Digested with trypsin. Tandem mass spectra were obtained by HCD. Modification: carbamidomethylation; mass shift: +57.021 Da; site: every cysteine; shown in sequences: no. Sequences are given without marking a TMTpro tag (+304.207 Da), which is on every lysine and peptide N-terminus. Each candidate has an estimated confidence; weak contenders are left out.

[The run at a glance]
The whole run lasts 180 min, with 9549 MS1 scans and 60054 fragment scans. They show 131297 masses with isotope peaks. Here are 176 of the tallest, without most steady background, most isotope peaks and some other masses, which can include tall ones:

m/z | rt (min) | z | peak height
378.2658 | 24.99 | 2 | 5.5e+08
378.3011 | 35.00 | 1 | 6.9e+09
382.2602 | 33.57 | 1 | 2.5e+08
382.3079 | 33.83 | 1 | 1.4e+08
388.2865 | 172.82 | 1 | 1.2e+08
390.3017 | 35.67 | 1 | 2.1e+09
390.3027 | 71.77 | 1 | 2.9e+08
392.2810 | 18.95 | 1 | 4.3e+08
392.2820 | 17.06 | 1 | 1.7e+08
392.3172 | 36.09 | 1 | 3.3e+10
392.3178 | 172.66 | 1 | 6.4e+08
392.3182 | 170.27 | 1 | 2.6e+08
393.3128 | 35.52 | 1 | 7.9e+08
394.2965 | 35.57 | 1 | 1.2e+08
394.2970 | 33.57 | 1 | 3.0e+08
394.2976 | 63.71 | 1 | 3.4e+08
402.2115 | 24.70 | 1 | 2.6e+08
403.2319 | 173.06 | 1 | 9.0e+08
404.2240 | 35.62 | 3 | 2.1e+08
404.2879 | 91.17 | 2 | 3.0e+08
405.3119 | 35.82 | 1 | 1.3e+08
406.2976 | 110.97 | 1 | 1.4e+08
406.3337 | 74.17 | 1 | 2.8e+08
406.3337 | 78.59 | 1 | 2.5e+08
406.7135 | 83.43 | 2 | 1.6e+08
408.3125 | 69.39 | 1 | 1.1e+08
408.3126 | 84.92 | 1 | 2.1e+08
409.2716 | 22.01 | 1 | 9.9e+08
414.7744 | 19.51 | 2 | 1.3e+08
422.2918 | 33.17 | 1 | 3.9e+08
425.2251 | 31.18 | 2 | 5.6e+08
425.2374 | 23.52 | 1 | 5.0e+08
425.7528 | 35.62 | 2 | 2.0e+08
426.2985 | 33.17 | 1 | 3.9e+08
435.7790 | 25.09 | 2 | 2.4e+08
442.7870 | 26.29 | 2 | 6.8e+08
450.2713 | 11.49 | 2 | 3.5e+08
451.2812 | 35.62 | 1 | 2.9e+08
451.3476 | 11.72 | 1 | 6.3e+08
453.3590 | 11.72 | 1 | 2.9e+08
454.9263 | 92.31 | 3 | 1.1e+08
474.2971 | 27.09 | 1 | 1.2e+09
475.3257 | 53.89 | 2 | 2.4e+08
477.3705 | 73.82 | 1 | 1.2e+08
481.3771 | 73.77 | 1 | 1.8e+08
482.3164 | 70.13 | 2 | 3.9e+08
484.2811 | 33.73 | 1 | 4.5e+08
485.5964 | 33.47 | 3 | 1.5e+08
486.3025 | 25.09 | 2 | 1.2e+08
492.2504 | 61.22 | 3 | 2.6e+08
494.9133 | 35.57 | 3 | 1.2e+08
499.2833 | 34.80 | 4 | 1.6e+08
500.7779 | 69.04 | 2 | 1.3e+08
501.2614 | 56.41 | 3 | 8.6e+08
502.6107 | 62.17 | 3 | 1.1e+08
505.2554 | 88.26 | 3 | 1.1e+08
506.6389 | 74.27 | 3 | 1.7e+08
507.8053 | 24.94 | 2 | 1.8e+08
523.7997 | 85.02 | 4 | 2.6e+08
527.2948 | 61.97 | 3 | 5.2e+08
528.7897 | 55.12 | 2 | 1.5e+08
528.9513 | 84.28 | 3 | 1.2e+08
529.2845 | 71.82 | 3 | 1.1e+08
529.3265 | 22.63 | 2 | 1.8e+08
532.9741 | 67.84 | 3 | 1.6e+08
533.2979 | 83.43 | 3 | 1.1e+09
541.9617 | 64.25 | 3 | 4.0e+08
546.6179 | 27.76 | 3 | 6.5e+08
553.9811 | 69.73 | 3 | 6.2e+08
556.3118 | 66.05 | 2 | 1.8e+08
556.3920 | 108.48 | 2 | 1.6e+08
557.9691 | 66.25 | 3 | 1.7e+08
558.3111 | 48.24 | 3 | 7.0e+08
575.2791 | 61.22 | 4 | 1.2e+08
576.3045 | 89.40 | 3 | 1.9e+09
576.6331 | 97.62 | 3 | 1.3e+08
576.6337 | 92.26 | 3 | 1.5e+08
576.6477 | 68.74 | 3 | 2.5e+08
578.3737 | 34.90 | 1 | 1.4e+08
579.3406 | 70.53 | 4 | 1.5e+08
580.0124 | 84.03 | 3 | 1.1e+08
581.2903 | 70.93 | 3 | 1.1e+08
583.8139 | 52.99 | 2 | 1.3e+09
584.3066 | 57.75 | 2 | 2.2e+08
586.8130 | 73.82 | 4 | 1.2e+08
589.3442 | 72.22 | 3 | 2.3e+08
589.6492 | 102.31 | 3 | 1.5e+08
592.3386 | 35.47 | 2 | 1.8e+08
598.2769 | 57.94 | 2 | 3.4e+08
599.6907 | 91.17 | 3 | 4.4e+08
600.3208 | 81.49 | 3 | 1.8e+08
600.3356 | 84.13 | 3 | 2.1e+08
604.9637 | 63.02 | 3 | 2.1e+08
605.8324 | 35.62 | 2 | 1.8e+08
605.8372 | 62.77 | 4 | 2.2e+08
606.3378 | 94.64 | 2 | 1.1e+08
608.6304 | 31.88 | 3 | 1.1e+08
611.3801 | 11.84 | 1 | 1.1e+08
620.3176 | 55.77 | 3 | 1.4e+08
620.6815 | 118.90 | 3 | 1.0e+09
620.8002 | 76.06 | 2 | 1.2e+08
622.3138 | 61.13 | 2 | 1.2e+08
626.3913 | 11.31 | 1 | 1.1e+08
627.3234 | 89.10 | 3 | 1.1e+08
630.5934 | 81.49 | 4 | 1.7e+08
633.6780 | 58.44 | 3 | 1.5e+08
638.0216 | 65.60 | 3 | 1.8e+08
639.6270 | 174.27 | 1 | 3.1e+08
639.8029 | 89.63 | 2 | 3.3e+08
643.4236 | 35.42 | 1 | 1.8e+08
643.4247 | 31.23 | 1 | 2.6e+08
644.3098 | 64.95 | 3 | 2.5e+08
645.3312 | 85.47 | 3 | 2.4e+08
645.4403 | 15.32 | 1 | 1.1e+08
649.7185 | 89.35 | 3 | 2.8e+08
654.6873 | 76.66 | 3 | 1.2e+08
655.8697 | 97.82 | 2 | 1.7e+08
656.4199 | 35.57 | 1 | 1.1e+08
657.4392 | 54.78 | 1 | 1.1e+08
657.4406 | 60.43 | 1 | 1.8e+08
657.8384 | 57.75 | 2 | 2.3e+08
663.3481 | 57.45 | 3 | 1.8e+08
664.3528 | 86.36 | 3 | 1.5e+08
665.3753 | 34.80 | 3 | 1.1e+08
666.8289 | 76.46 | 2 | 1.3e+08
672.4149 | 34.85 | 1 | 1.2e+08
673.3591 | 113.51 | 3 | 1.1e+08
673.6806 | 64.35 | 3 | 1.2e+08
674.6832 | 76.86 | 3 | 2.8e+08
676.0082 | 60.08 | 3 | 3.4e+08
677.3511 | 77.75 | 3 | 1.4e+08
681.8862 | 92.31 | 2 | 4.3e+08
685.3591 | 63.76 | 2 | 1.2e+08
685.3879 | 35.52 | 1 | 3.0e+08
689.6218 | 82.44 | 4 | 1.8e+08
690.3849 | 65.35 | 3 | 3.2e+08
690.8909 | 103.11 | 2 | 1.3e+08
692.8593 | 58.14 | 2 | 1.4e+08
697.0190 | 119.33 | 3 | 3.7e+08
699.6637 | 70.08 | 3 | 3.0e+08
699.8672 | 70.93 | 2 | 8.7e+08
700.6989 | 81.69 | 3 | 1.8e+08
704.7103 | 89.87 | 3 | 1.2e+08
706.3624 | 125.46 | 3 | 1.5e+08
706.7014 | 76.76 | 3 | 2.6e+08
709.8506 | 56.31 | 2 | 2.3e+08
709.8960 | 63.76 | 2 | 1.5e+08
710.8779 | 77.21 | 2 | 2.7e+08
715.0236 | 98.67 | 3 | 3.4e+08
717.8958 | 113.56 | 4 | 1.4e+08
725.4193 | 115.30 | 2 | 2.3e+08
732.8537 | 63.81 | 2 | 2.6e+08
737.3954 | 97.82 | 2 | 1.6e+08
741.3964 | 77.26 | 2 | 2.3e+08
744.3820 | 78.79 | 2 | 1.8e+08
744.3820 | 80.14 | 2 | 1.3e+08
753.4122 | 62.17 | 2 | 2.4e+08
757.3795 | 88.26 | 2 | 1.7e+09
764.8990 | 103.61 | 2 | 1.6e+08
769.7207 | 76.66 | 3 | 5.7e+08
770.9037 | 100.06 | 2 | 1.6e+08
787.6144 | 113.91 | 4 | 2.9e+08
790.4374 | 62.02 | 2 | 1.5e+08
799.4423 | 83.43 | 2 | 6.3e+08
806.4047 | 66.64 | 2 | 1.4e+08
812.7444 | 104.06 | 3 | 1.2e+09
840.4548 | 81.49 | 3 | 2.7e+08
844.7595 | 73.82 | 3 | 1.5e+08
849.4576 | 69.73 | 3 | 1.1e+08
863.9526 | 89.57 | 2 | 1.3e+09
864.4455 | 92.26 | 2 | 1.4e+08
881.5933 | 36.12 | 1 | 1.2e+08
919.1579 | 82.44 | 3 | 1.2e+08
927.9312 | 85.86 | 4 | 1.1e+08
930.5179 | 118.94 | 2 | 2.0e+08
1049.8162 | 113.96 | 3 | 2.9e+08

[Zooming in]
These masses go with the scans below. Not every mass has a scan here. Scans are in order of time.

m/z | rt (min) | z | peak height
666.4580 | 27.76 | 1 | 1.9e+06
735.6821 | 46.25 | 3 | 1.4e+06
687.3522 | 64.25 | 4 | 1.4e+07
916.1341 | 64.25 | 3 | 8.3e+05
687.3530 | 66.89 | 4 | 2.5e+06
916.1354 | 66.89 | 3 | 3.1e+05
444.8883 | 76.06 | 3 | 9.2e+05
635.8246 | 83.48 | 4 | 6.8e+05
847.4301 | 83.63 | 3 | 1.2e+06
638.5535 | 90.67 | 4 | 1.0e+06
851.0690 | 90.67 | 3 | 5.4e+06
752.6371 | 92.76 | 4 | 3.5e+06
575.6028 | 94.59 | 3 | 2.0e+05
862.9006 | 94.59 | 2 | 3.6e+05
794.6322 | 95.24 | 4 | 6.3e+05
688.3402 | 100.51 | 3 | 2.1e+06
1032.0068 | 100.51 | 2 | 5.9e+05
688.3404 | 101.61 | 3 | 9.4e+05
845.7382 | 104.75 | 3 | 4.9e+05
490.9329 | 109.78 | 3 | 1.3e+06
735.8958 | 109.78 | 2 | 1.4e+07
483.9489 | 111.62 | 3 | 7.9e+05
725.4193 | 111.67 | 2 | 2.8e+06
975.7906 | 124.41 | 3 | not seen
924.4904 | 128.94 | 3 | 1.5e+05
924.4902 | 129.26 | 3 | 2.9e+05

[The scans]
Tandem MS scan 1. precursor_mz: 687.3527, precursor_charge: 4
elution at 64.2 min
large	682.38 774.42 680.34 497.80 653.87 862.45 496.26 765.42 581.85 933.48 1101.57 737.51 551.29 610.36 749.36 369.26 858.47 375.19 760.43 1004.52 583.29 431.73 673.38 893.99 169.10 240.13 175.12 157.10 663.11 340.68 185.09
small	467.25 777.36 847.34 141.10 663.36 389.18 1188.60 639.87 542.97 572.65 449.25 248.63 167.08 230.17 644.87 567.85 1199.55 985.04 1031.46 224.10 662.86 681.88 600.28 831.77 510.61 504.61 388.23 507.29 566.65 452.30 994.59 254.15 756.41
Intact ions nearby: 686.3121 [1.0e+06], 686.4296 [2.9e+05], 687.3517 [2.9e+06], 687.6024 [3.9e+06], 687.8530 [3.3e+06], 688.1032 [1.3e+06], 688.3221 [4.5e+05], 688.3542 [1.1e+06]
Peak annotations: 175.12 y_1 +R | 496.26 y_4 +PSH | 248.63 y_4^2+ | 583.29 y_5 +S | 680.34 y_6 +P | 340.68 y_6^2+ | 847.34 y_7 +S(+79.97) | 1031.46 y_9 +AL | 1199.55 y_11 +PA | 600.28 y_11^2+ | 737.51 b_1 +K | 369.26 b_1^2+ | 994.59 b_3 +PC | 497.80 b_3^2+ | 581.85 b_5^2+ +PA | 610.36 b_6^2+ +G | 653.87 b_7^2+ +S | 682.38 b_8^2+ +G | 774.42 b_10^2+ +PS | 858.47 b_12^2+ +PA | 893.99 b_13^2+ +A | 749.36 y_7-98 | 375.19 y_7-98^2+ | 862.45 y_8-98 | 431.73 y_8-98^2+ | 933.48 y_9-98 | 467.25 y_9-98^2+ | 1004.52 y_10-98 | 1101.57 y_11-98 | 551.29 y_11-98^2+ | 1188.60 y_12-98 | 644.87 b_7-18^2+ | 673.38 b_8-18^2+ | 765.42 b_10-18^2+ | 985.04 b_15-98^2+ | 662.86 prec-98^4+ | 141.10 internal PA-28 | 157.10 internal PS-28 | 167.08 internal PS-18 | 169.10 internal PA | 185.09 internal PS | 240.13 internal PAA | 663.11 prec-98^4+ isotope | 663.36 prec-98^4+ 2nd isotope
Plausible peptides:
  KPCPAGSGPSPAALS(+79.97)PSPSHR: very high

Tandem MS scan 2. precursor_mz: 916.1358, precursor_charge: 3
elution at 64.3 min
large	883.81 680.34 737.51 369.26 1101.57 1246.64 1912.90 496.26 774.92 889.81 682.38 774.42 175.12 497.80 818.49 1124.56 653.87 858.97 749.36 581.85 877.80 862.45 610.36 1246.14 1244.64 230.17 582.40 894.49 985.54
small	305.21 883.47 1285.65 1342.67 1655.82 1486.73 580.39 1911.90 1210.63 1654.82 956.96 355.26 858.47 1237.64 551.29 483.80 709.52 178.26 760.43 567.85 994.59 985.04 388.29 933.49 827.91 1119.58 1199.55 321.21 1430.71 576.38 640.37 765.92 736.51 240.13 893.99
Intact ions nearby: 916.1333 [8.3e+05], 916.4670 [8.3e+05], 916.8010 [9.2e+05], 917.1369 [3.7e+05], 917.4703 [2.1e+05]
Same neutral mass as scan 1, in a different charge state and at about the same time. Recurring here: scan 1's b_8^2+, b_10^2+, b_12^2+, b_13^2+, y_1, y_4, y_6 and y_11.
Peak annotations: 175.12 y_1 +R | 496.26 y_4 +PSH | 680.34 y_6 +PS | 1199.55 y_11 | 737.51 b_1 +K | 369.26 b_1^2+ | 994.59 b_3 +PC | 497.80 b_3^2+ | 581.85 b_5^2+ +PA | 610.36 b_6^2+ +G | 653.87 b_7^2+ +S | 682.38 b_8^2+ +G | 774.42 b_10^2+ +PS | 858.47 b_12^2+ +PA | 893.99 b_13^2+ +A | 749.36 y_7-98 | 862.45 y_8-98 | 933.49 y_9-98 | 1101.57 y_11-98 | 551.29 y_11-98^2+ | 1285.65 y_13-98 | 1342.67 y_14-98 | 1486.73 y_16-98 | 1654.82 y_18-98 | 827.91 y_18-98^2+ | 1911.90 y_20-98 | 985.04 b_15-98^2+ | 709.52 a_1 | 883.47 prec-98^3+ | 240.13 internal PAA | 305.21 cleaved tag | 774.92 b_10^2+ isotope | 858.97 b_12^2+ isotope | 985.54 b_15-98^2+ isotope | 1655.82 y_18-98 isotope
Plausible peptides:
  KPCPAGSGPSPAALS(+79.97)PSPSHR: very high

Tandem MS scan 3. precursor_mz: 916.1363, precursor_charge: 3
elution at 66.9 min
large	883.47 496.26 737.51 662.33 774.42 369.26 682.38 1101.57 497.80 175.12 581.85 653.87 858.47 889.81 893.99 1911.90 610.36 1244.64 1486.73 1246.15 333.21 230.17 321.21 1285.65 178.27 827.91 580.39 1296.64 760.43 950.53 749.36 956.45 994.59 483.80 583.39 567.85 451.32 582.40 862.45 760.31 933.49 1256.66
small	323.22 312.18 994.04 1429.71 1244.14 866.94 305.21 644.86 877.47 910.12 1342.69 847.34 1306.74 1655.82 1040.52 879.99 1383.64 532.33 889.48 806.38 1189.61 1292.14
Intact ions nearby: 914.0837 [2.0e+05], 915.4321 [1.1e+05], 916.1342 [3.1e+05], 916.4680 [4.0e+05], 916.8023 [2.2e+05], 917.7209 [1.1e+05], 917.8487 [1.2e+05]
The same precursor as scan 2, but 3 min later. A modification may sit on another residue here, which would move the fragments between the two sites. Recurring here: that scan's b_6^2+, b_7^2+, b_8^2+, b_10^2+, b_12^2+, b_13^2+, y_1 and y_4.
Peak annotations: 175.12 y_1 +R | 312.18 y_2 +H | 496.26 y_4 +PS | 760.31 y_6 +PS(+79.97) | 847.34 y_7 +S | 1383.64 y_13 | 737.51 b_1 +K | 369.26 b_1^2+ | 994.59 b_3 +PC | 497.80 b_3^2+ | 581.85 b_5^2+ +PA | 610.36 b_6^2+ +G | 1306.74 b_7 +S | 653.87 b_7^2+ | 682.38 b_8^2+ +G | 774.42 b_10^2+ +PS | 858.47 b_12^2+ +PA | 893.99 b_13^2+ +A | 950.53 b_14^2+ +L | 994.04 b_15^2+ +S | 662.33 y_6-98 | 749.36 y_7-98 | 862.45 y_8-98 | 933.49 y_9-98 | 1101.57 y_11-98 | 1285.65 y_13-98 | 1342.69 y_14-98 | 1429.71 y_15-98 | 1486.73 y_16-98 | 827.91 y_18-98^2+ | 1911.90 y_20-98 | 956.45 y_20-98^2+ | 644.86 b_7-18^2+ | 883.47 prec-98^3+ | 305.21 cleaved tag
Plausible peptides:
  KPCPAGSGPSPAALSPS(+79.97)PSHR: very high

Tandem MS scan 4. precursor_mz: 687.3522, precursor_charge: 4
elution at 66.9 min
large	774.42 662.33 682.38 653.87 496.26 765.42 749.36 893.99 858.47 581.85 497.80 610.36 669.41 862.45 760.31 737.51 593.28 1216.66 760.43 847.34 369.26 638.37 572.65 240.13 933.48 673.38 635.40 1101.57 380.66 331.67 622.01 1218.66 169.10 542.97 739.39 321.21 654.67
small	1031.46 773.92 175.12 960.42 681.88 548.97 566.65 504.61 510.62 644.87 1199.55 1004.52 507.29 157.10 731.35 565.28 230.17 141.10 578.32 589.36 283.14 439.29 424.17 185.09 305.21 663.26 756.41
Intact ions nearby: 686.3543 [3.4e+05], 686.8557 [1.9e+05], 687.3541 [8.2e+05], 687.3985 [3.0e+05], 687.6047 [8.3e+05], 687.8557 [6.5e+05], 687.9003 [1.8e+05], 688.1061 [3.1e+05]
Same precursor as scan 1, but 3 min later. A modification may sit on another residue here, which would move the fragments between the two sites. Recurring here: scan 1's b_10^2+, b_12^2+, b_13^2+, y_1, y_4, y_7, y_9 and y_11.
Peak annotations: 175.12 y_1 +R | 496.26 y_4 +PSH | 663.26 y_5 +S(+79.97) | 760.31 y_6 +P | 380.66 y_6^2+ | 847.34 y_7 +S | 424.17 y_7^2+ | 960.42 y_8 +L | 1031.46 y_9 +A | 1199.55 y_11 +PA | 737.51 b_1 +K | 369.26 b_1^2+ | 497.80 b_3^2+ +PC | 581.85 b_5^2+ +PA | 610.36 b_6^2+ +G | 653.87 b_7^2+ +S | 682.38 b_8^2+ +G | 774.42 b_10^2+ +PS | 858.47 b_12^2+ +PA | 893.99 b_13^2+ +A | 565.28 y_5-98 | 283.14 y_5-98^2+ | 662.33 y_6-98 | 331.67 y_6-98^2+ | 749.36 y_7-98 | 862.45 y_8-98 | 933.48 y_9-98 | 1004.52 y_10-98 | 1101.57 y_11-98 | 644.87 b_7-18^2+ | 673.38 b_8-18^2+ | 765.42 b_10-18^2+ | 141.10 internal PA-28 | 157.10 internal PS-28 | 169.10 internal PA | 185.09 internal PS | 240.13 internal PAA | 305.21 cleaved tag
Plausible peptides:
  KPCPAGSGPSPAALSPS(+79.97)PSHR: very high

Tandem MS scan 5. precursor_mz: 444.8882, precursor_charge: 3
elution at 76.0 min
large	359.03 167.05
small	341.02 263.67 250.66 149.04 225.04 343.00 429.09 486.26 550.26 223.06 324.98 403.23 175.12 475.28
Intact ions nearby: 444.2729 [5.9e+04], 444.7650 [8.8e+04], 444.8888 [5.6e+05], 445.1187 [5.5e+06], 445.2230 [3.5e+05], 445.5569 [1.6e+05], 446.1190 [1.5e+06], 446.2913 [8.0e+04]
Peak annotations: 175.12 y_1 +R | 403.23 y_3 +LD | 550.26 y_4 +M(+15.99) | 486.26 y_4-64 | 475.28 b_2-98
Plausible peptides:
  TS(+79.97)PLM(+15.99)LDR: moderate
  T(+79.97)SPLM(+15.99)LDR: very low
These differ only in where the modification sits.

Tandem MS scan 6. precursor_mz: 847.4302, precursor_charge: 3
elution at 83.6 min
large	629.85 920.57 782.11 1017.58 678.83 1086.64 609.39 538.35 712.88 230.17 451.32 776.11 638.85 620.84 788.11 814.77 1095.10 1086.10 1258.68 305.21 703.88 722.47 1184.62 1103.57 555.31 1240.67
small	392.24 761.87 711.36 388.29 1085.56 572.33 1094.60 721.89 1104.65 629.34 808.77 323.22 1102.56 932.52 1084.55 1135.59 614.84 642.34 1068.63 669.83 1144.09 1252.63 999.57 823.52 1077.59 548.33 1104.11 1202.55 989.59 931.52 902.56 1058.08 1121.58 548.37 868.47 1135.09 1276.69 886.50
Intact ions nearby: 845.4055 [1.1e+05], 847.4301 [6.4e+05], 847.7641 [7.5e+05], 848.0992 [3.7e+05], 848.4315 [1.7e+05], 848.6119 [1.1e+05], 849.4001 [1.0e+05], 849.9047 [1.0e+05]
Peak annotations: 451.32 y_1 +K | 538.35 y_2 +S | 609.39 y_3 +A | 722.47 y_4 +L | 823.52 y_5 +T | 920.57 y_6 +P | 1184.62 y_8 +PS(+79.97) | 392.24 b_1 +S | 555.31 b_2 +Y | 642.34 b_3 +S | 678.83 b_6^2+ +S(+79.97)KD | 902.56 y_6-18 | 989.59 y_7-98 | 1086.64 y_8-98 | 711.36 b_4-98 | 572.33 b_5-98^2+ | 1258.68 b_6-98 | 629.85 b_6-98^2+ | 669.83 b_6-18^2+ | 761.87 b_8-98^2+ | 814.77 prec-98^3+ | 548.33 internal KD | 305.21 cleaved tag
Plausible peptides:
  SYSS(+79.97)KDPS(+79.97)PTLASK: high
  SYS(+79.97)SKDPS(+79.97)PTLASK: very low
These differ only in where the modification sits.

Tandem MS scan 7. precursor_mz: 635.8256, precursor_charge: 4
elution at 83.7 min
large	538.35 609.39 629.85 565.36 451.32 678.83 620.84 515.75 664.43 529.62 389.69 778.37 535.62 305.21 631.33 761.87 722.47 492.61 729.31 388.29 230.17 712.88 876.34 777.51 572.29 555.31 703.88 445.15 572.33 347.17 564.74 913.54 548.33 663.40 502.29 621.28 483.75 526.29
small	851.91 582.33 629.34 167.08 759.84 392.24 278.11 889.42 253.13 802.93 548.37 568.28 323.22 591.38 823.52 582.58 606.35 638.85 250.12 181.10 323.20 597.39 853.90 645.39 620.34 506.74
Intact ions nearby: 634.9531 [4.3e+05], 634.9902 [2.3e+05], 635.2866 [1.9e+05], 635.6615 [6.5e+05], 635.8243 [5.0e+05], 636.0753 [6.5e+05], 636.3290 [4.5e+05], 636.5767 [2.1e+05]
The same neutral mass as scan 6, at another charge and at about the same time. A modification may sit on another residue here, which would move the fragments between the two sites. The peaks in common include scan 6's b_1, b_2, b_6^2+, y_1, y_2, y_3, y_4 and y_5.
Peak annotations: 451.32 y_1 +K | 538.35 y_2 +S | 609.39 y_3 +A | 722.47 y_4 +L | 823.52 y_5 +T | 392.24 b_1 +S | 555.31 b_2 +Y | 678.83 b_6^2+ | 591.38 y_3-18 | 572.33 b_5-98^2+ | 629.85 b_6-98^2+ | 761.87 b_8-98^2+ | 548.33 internal KD | 645.39 internal KDP | 305.21 cleaved tag
Plausible peptides:
  SYS(+79.97)SKDPS(+79.97)PTLASK: low
  SYSS(+79.97)KDPS(+79.97)PTLASK: low
These differ only in where the modification sits.

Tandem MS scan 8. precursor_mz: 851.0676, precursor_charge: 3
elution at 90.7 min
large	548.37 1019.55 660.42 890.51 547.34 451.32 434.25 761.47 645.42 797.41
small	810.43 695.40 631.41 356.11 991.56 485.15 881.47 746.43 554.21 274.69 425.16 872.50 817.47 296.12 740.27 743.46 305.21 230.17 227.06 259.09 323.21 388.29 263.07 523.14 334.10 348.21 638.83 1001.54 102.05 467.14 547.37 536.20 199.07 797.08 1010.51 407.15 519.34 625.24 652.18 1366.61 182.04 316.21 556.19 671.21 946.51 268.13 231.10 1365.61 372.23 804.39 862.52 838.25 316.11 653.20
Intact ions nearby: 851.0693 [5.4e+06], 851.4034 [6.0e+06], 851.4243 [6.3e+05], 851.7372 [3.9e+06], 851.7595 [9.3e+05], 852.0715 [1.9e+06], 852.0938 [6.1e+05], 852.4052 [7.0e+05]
Peak annotations: 451.32 y_1 +K | 548.37 y_2 +P | 274.69 y_2^2+ | 695.40 y_3 +M(+15.99) | 348.21 y_3^2+ | 810.43 y_4 +D | 881.47 y_5 +A | 1010.51 y_6 +E | 434.25 b_1 +E | 547.34 b_2 +I | 660.42 b_3 +I | 761.47 b_4 +T | 890.51 b_5 +E | 1019.55 b_6 +E | 631.41 y_3-64 | 316.21 y_3-64^2+ | 746.43 y_4-64 | 817.47 y_5-64 | 946.51 y_6-64 | 743.46 b_4-18 | 872.50 b_5-18 | 1001.54 b_6-18 | 519.34 a_2 | 862.52 a_5 | 991.56 a_6 | 231.10 internal TE | 259.09 internal EE | 263.07 internal DM(+15.99) | 316.11 internal EAD | 334.10 internal ADM(+15.99) | 523.14 internal EEPS(+79.97) | 652.18 internal PS(+79.97)EEE | 102.05 E immonium | 305.21 cleaved tag
Plausible peptides:
  EIITEEPS(+79.97)EEEADM(+15.99)PK: very high

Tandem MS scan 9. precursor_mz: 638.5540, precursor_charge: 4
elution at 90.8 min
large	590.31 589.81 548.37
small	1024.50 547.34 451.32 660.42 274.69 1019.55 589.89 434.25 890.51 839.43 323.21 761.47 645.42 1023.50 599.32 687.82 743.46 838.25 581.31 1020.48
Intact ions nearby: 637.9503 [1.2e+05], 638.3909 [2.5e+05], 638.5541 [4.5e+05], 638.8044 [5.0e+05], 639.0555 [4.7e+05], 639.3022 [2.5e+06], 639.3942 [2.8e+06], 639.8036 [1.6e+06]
Same neutral mass as scan 8, in a different charge state and at about the same time. The peaks in common include that scan's b_2, b_3, b_4, b_5, b_6, y_1, y_2 and y_2^2+.
Peak annotations: 451.32 y_1 +K | 548.37 y_2 +P | 274.69 y_2^2+ | 434.25 b_1 +E | 547.34 b_2 +I | 660.42 b_3 +I | 761.47 b_4 +T | 890.51 b_5 +E | 1019.55 b_6 +E | 743.46 b_4-18
Plausible peptides:
  EIITEEPS(+79.97)EEEADM(+15.99)PK: very high

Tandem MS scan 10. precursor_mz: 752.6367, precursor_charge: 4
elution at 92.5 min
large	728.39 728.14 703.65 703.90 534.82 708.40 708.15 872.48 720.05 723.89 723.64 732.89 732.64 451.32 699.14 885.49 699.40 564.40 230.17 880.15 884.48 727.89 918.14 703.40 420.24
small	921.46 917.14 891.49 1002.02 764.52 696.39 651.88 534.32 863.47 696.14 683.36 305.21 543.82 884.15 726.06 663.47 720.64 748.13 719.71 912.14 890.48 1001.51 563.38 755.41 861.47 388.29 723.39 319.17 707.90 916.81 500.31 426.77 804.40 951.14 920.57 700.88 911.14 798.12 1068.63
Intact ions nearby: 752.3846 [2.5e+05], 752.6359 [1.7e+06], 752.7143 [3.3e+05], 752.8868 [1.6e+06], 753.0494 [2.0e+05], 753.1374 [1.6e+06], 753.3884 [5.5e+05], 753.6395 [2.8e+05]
Peak annotations: no assignments
Plausible peptides: not identified

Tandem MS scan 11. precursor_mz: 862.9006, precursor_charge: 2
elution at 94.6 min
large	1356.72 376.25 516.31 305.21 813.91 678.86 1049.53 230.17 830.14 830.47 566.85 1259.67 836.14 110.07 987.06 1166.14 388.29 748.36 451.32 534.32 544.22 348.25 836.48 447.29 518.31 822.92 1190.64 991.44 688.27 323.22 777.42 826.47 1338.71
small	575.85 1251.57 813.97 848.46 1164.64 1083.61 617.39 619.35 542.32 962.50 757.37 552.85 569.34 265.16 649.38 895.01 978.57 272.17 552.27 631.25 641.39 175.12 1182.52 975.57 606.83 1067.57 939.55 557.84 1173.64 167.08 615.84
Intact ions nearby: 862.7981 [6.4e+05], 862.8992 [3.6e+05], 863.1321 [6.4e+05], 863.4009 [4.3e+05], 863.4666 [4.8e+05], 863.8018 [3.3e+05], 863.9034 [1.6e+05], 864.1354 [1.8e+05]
Peak annotations: 544.22 y_4 | 631.25 y_5 +S | 688.27 y_6 +G | 376.25 b_1 +A | 1251.57 y_12-98 | 542.32 b_3-98 | 641.39 b_4-98 | 826.47 b_6-98 | 939.55 b_7-98 | 1083.61 b_9-98 | 748.36 b_12-98^2+ | 348.25 a_1 | 813.91 prec-98^2+ | 110.07 H immonium | 305.21 cleaved tag
Plausible peptides:
  APS(+79.97)VANIGSHCDL: very high

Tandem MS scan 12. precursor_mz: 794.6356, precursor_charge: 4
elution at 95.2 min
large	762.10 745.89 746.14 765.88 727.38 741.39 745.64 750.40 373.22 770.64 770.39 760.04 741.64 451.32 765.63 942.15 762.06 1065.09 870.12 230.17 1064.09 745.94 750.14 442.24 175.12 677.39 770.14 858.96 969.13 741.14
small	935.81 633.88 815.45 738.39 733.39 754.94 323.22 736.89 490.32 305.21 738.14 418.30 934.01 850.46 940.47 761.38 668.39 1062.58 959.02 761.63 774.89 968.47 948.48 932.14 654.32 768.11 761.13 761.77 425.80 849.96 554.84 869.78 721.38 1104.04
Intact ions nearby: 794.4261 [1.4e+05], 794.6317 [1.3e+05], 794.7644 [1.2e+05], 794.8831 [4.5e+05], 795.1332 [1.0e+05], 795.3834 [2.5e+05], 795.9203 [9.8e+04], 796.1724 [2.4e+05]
Peak annotations: 175.12 y_1 +R | 373.22 y_3 +PT | 425.80 b_2^2+ +KL | 490.32 b_3^2+ +E | 554.84 b_4^2+ +E | 633.88 b_6^2+ +SA | 677.39 b_7^2+ +S | 815.45 b_9^2+ +FE | 858.96 b_10^2+ +S | 959.02 b_12^2+ +LS | 442.24 y_4-98 | 654.32 y_6-98 | 668.39 b_7-18^2+ | 849.96 b_10-18^2+ | 770.14 prec-98^4+ | 305.21 cleaved tag | 770.39 prec-98^4+ isotope | 770.64 prec-98^4+ 2nd isotope | 850.46 b_10-18^2+ isotope
Plausible peptides:
  KLEESASFESLSPSS(+79.97)RPDS(+79.97)PTR: low
  KLEESASFESLSPS(+79.97)SRPDS(+79.97)PTR: very low
  KLEESASFESLS(+79.97)PSSRPDS(+79.97)PTR: very low
These differ only in where the modification sits.

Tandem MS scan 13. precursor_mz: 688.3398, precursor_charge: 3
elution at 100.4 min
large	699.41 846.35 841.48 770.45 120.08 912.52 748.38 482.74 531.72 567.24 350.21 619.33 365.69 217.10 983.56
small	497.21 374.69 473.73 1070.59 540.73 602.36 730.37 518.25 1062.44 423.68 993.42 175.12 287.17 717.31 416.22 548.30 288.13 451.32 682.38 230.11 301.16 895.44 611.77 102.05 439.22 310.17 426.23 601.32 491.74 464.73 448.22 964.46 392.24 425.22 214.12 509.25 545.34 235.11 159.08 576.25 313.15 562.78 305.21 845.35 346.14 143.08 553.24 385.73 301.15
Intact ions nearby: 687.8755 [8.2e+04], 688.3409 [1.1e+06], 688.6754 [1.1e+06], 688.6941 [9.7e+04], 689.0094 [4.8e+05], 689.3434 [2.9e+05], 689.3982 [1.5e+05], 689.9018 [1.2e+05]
Peak annotations: 175.12 y_1 +R | 545.34 y_5 | 602.36 y_6 +G | 699.41 y_7 +P | 350.21 y_7^2+ | 770.45 y_8 +A | 385.73 y_8^2+ | 841.48 y_9 +A | 912.52 y_10 +A | 983.56 y_11 +A | 1070.59 y_12 +S | 392.24 b_1 +S | 717.31 b_4 +S(+79.97)SA | 846.35 b_5 +E | 993.42 b_6 +F | 682.38 y_7-17 | 548.30 b_3-98 | 619.33 b_4-98 | 748.38 b_5-98 | 895.44 b_6-98 | 1062.44 b_7-18 | 143.08 internal AA | 159.08 internal SA | 214.12 internal AAA | 217.10 internal FS-18 | 230.11 internal SAA | 235.11 internal FS | 301.15 internal SAAA | 313.15 internal APGS | 426.23 internal PGSAL | 102.05 E immonium | 120.08 F immonium | 305.21 cleaved tag
Plausible peptides:
  SS(+79.97)SAEFSAAAAPGSALVR: low
  SSS(+79.97)AEFSAAAAPGSALVR: low
These differ only in where the modification sits.

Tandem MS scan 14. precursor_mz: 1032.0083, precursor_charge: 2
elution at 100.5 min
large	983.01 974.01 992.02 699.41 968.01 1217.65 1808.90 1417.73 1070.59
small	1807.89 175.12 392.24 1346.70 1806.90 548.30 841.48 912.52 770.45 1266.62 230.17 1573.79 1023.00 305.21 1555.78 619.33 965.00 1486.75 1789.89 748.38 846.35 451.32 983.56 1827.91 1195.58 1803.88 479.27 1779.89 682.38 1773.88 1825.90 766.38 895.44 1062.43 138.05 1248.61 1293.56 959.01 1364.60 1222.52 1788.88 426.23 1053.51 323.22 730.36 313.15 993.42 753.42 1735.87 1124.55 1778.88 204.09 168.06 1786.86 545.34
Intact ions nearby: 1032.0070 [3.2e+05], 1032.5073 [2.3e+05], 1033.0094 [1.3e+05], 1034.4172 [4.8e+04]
Peak annotations: 175.12 y_1 +R | 545.34 y_5 | 699.41 y_7 +PG | 770.45 y_8 +A | 841.48 y_9 +A | 912.52 y_10 +A | 983.56 y_11 +A | 1070.59 y_12 +S | 1217.65 y_13 +F | 1346.70 y_14 +E | 1417.73 y_15 +A | 392.24 b_1 +S | 479.27 b_2 +S | 846.35 b_5 +S(+79.97)AE | 993.42 b_6 +F | 1222.52 b_9 +SAA | 1293.56 b_10 +A | 1364.60 b_11 +A | 682.38 y_7-17 | 753.42 y_8-17 | 1486.75 y_16-98 | 1573.79 y_17-98 | 548.30 b_3-98 | 619.33 b_4-98 | 748.38 b_5-98 | 895.44 b_6-98 | 1062.43 b_7-18 | 1053.51 b_8-98 | 1124.55 b_9-98 | 1195.58 b_10-98 | 1266.62 b_11-98 | 983.01 prec-98^2+ | 1023.00 prec-18^2+ | 313.15 internal APGS | 426.23 internal PGSAL | 305.21 cleaved tag
Plausible peptides:
  SSS(+79.97)AEFSAAAAPGSALVR: very high

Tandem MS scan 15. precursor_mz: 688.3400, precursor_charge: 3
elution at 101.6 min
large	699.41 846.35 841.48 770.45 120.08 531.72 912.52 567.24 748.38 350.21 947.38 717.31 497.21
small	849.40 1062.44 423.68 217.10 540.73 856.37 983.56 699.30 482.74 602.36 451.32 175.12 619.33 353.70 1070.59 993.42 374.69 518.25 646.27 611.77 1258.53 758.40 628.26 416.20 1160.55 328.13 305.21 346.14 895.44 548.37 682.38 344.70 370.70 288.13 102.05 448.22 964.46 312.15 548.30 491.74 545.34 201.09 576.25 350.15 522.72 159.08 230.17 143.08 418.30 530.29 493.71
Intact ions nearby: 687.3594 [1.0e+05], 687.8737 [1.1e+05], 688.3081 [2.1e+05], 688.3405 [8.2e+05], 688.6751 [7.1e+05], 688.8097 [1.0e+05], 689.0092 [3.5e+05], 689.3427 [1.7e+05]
Same neutral mass as scan 14, in a different charge state. A modification may sit on another residue here, which would move the fragments between the two sites. Shared peaks include scan 14's y_1, y_5, y_7, y_8, y_9, y_10, y_11 and y_12.
Peak annotations: 175.12 y_1 +R | 545.34 y_5 | 602.36 y_6 +G | 699.41 y_7 +P | 350.21 y_7^2+ | 770.45 y_8 +A | 841.48 y_9 +A | 912.52 y_10 +A | 983.56 y_11 +A | 1070.59 y_12 +S | 646.27 b_3 +S(+79.97)SS | 717.31 b_4 +A | 846.35 b_5 +E | 993.42 b_6 +F | 682.38 y_7-17 | 548.30 b_3-98 | 628.26 b_3-18 | 619.33 b_4-98 | 699.30 b_4-18 | 748.38 b_5-98 | 895.44 b_6-98 | 1062.44 b_7-18 | 143.08 internal AA | 159.08 internal SA | 201.09 internal AE | 102.05 E immonium | 120.08 F immonium | 305.21 cleaved tag
Plausible peptides:
  S(+79.97)SSAEFSAAAAPGSALVR: low
  SS(+79.97)SAEFSAAAAPGSALVR: low
These differ only in where the modification sits.

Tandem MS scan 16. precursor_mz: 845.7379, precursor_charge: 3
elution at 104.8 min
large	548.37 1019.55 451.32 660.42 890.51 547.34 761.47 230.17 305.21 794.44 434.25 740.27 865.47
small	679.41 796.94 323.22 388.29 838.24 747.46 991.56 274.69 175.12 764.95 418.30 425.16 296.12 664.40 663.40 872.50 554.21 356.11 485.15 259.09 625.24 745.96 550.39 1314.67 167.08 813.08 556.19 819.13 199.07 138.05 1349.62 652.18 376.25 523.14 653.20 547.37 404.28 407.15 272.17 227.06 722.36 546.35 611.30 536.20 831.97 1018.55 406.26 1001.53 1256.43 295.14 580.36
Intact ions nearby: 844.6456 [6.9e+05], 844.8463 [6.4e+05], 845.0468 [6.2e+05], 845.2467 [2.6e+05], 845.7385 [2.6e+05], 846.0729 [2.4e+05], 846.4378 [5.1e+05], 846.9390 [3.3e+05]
Compared with scan 8, the neutral mass is about 15.99 Da lighter. Recurring here: that scan's b_2, b_3, b_4, b_5, b_6, y_1, y_2 and y_2^2+. Moved by the same mass: that scan's y_3 to 679.41, y_4 to 794.44, y_5 to 865.47.
Peak annotations: 451.32 y_1 +K | 548.37 y_2 +P | 274.69 y_2^2+ | 679.41 y_3 +M | 794.44 y_4 +D | 865.47 y_5 +A | 434.25 b_1 +E | 547.34 b_2 +I | 660.42 b_3 +I | 761.47 b_4 +T | 890.51 b_5 +E | 1019.55 b_6 +E | 872.50 b_5-18 | 1001.53 b_6-18 | 1314.67 b_9-98 | 406.26 a_1 | 991.56 a_6 | 813.08 prec-98^3+ | 259.09 internal EE | 523.14 internal EEPS(+79.97) | 652.18 internal PS(+79.97)EEE | 305.21 cleaved tag
Plausible peptides:
  EIITEEPS(+79.97)EEEADMPK: very high

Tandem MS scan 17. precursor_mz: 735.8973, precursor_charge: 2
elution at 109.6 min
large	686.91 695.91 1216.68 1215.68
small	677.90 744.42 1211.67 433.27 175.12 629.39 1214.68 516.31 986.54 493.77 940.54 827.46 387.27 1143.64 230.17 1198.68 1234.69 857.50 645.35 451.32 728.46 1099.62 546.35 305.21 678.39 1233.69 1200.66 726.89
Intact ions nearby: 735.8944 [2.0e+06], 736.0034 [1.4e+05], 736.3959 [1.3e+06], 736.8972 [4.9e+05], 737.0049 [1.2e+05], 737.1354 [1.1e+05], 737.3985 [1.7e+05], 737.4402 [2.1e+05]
Peak annotations: 175.12 y_1 +R | 387.27 y_3 +LV | 516.31 y_4 +E | 645.35 y_5 +E | 744.42 y_6 +V | 433.27 b_1 +Q | 546.35 b_2 +I | 827.46 y_7-98 | 940.54 y_8-98 | 629.39 b_3-98 | 728.46 b_4-98 | 857.50 b_5-98 | 986.54 b_6-98 | 1099.62 b_7-98 | 686.91 prec-98^2+ | 726.89 prec-18^2+ | 305.21 cleaved tag
Plausible peptides:
  QIT(+79.97)VEELVR: very high

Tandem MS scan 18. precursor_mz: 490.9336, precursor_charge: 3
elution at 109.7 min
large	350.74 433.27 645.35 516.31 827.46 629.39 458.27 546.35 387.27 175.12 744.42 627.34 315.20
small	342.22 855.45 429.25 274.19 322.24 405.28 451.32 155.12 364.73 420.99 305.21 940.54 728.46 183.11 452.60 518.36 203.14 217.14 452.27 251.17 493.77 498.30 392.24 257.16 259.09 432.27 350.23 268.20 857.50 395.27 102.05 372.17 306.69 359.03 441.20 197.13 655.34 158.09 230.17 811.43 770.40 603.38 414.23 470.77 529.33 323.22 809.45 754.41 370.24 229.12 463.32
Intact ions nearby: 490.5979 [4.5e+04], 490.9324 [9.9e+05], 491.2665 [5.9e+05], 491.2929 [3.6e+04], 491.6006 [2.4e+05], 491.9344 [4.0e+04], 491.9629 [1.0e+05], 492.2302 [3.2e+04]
The same neutral mass as scan 17, at another charge and at about the same time. The peaks in common include scan 17's b_1, b_2, y_1, y_3, y_4, y_5 and y_6.
Peak annotations: 175.12 y_1 +R | 274.19 y_2 +V | 387.27 y_3 +L | 516.31 y_4 +E | 645.35 y_5 +E | 744.42 y_6 +V | 433.27 b_1 +Q | 546.35 b_2 +I | 158.09 y_1-17 | 257.16 y_2-17 | 370.24 y_3-17 | 498.30 y_4-18 | 627.34 y_5-18 | 827.46 y_7-98 | 414.23 y_7-98^2+ | 940.54 y_8-98 | 470.77 y_8-98^2+ | 529.33 b_2-17 | 629.39 b_3-98 | 728.46 b_4-98 | 857.50 b_5-98 | 405.28 a_1 | 518.36 a_2 | 458.27 prec-98^3+ | 229.12 internal VE | 259.09 internal EE | 372.17 internal EEL | 102.05 E immonium | 305.21 cleaved tag
Plausible peptides:
  QIT(+79.97)VEELVR: very high

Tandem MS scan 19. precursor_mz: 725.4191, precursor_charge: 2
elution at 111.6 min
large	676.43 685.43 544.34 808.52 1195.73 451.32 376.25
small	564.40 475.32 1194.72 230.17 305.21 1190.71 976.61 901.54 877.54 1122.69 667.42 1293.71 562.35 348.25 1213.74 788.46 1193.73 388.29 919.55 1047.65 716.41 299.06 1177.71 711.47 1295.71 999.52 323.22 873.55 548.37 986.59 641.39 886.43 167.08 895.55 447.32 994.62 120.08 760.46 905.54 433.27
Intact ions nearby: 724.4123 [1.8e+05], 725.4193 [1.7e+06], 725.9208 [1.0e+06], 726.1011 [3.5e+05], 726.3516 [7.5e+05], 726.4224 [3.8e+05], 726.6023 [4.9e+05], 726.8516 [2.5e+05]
Peak annotations: 451.32 y_1 +K | 564.40 y_2 +L | 711.47 y_3 +F | 808.52 y_4 +P | 376.25 b_1 +A | 475.32 b_2 +V | 886.43 b_5 +S(+79.97)PF | 999.52 b_6 +L | 877.54 y_5-98 | 976.61 y_6-98 | 544.34 b_3-98 | 641.39 b_4-98 | 788.46 b_5-98 | 901.54 b_6-98 | 348.25 a_1 | 447.32 a_2 | 676.43 prec-98^2+ | 716.41 prec-18^2+ | 120.08 F immonium | 305.21 cleaved tag
Plausible peptides:
  AVS(+79.97)PFLK: very high

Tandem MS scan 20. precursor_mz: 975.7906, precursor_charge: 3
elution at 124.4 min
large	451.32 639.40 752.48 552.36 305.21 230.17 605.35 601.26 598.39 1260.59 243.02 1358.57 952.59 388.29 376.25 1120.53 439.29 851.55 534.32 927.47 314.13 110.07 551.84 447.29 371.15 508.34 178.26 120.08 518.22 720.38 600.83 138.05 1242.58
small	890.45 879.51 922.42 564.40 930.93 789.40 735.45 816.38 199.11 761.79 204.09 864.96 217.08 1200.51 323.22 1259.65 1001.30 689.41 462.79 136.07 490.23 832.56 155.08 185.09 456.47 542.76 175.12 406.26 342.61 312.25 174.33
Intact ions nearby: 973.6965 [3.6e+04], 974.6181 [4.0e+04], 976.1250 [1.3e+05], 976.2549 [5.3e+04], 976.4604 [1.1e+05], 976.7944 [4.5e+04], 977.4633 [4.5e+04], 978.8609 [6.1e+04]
Peak annotations: 451.32 y_1 +K | 552.36 y_2 +T | 639.40 y_3 +S | 752.48 y_4 +L | 851.55 y_5 +V | 952.59 y_6 +T | 376.25 b_1 +A | 447.29 b_2 +A | 534.32 b_3 +S | 605.35 b_4 +A | 720.38 b_5 +D | 735.45 y_4-17 | 789.40 b_6-98 | 890.45 b_7-98 | 1120.53 b_9-98 | 1200.51 b_9-18 | 1358.57 b_11-98 | 199.11 internal PT | 217.08 internal TD | 314.13 internal PTD | 371.15 internal PTDG | 518.22 internal PTDGF | 120.08 F immonium | 305.21 cleaved tag
Plausible peptides:
  AASADS(+79.97)TTEGT(+79.97)PTDGFTVLSTK: moderate
  AASADST(+79.97)TEGT(+79.97)PTDGFTVLSTK: very low
  AASADS(+79.97)TT(+79.97)EGTPTDGFTVLSTK: very low
  AASADSTT(+79.97)EGT(+79.97)PTDGFTVLSTK: very low
These differ only in where the modification sits.

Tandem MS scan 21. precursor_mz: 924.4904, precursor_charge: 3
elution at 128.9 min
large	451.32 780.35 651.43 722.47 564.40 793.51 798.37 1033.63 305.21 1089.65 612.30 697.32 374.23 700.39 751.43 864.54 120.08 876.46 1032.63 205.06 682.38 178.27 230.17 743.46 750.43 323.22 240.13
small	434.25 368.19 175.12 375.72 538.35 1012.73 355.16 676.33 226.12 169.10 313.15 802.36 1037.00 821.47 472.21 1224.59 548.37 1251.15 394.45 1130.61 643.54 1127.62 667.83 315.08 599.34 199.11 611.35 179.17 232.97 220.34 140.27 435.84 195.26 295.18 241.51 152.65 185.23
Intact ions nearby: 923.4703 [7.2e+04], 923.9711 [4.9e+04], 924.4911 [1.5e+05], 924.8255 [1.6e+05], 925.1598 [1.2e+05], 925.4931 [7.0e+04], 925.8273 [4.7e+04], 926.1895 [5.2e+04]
Peak annotations: 451.32 y_1 +K | 564.40 y_2 +I | 651.43 y_3 +S | 722.47 y_4 +A | 793.51 y_5 +A | 864.54 y_6 +A | 1032.63 y_8 +PA | 1089.65 y_9 +G | 472.21 b_1 +S(+79.97) | 697.32 b_3 +PQ | 798.37 b_4 +T | 599.34 b_3-98 | 700.39 b_4-98 | 780.35 b_4-18 | 169.10 internal PA | 199.11 internal TP | 205.06 internal GM(+15.99) | 226.12 internal PQ | 240.13 internal PAA | 313.15 internal PSQ | 305.21 cleaved tag
Plausible peptides:
  S(+79.97)PQTPSQLAGM(+15.99)LAGPAAAASIK: very high

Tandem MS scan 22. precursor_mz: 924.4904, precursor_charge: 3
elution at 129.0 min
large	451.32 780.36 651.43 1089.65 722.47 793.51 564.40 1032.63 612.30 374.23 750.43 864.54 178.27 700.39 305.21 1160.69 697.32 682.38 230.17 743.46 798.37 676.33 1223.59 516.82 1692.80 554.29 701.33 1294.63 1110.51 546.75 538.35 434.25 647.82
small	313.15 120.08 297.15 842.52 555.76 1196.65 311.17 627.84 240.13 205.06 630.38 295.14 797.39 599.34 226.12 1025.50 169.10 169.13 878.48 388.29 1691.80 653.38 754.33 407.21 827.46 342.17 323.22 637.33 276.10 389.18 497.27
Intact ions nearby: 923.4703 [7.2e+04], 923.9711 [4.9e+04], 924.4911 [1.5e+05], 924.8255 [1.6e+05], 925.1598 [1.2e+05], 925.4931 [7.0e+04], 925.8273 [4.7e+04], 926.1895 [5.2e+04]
The same precursor as scan 21 and at about the same time. Shared peaks include scan 21's y_1, y_2, y_3, y_4, y_5, y_6, y_8 and y_9.
Peak annotations: 451.32 y_1 +K | 564.40 y_2 +I | 651.43 y_3 +S | 722.47 y_4 +A | 793.51 y_5 +A | 864.54 y_6 +A | 1032.63 y_8 +PA | 516.82 y_8^2+ | 1089.65 y_9 +G | 1160.69 y_10 +A | 697.32 b_3 +S(+79.97)PQ | 798.37 b_4 +T | 1110.51 b_7 +PSQ | 1223.59 b_8 +L | 1294.63 b_9 +A | 599.34 b_3-98 | 700.39 b_4-98 | 780.36 b_4-18 | 1196.65 b_9-98 | 169.10 internal PA | 205.06 internal GM(+15.99) | 226.12 internal PQ | 240.13 internal PAA | 276.10 internal AGM(+15.99) | 295.14 internal PSQ-18 | 297.15 internal AGPA | 311.17 internal PAAA | 313.15 internal PSQ | 389.18 internal LAGM(+15.99) | 497.27 internal PSQLA | 554.29 internal PSQLAG | 305.21 cleaved tag
Plausible peptides:
  S(+79.97)PQTPSQLAGM(+15.99)LAGPAAAASIK: very high

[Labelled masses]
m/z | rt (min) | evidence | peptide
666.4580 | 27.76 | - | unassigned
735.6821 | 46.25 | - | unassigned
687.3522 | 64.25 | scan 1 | KPCPAGSGPSPAALS(+79.97)PSPSHR
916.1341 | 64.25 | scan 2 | KPCPAGSGPSPAALS(+79.97)PSPSHR
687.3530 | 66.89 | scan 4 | KPCPAGSGPSPAALSPS(+79.97)PSHR
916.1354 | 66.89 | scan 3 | KPCPAGSGPSPAALSPS(+79.97)PSHR
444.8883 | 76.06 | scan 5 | TS(+79.97)PLM(+15.99)LDR (site uncertain)
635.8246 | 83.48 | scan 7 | SYS(+79.97)SKDPS(+79.97)PTLASK (site uncertain)
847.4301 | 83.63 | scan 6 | SYSS(+79.97)KDPS(+79.97)PTLASK (site uncertain)
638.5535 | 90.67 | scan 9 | EIITEEPS(+79.97)EEEADM(+15.99)PK
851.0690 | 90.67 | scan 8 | EIITEEPS(+79.97)EEEADM(+15.99)PK
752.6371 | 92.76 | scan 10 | unassigned
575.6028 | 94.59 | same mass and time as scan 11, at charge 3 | APS(+79.97)VANIGSHCDL
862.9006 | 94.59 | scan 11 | APS(+79.97)VANIGSHCDL
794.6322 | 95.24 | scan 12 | KLEESASFESLSPSS(+79.97)RPDS(+79.97)PTR (site uncertain)
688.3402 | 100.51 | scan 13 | SS(+79.97)SAEFSAAAAPGSALVR (site uncertain)
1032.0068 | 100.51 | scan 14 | SSS(+79.97)AEFSAAAAPGSALVR
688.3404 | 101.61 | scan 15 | S(+79.97)SSAEFSAAAAPGSALVR (site uncertain)
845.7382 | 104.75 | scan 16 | EIITEEPS(+79.97)EEEADMPK
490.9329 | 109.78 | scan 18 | QIT(+79.97)VEELVR
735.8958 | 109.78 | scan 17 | QIT(+79.97)VEELVR
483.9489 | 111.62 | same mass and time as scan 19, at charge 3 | AVS(+79.97)PFLK
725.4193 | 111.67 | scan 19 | AVS(+79.97)PFLK
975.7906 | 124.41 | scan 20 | AASADS(+79.97)TTEGT(+79.97)PTDGFTVLSTK (site uncertain)
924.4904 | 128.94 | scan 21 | S(+79.97)PQTPSQLAGM(+15.99)LAGPAAAASIK
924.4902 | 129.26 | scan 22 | S(+79.97)PQTPSQLAGM(+15.99)LAGPAAAASIK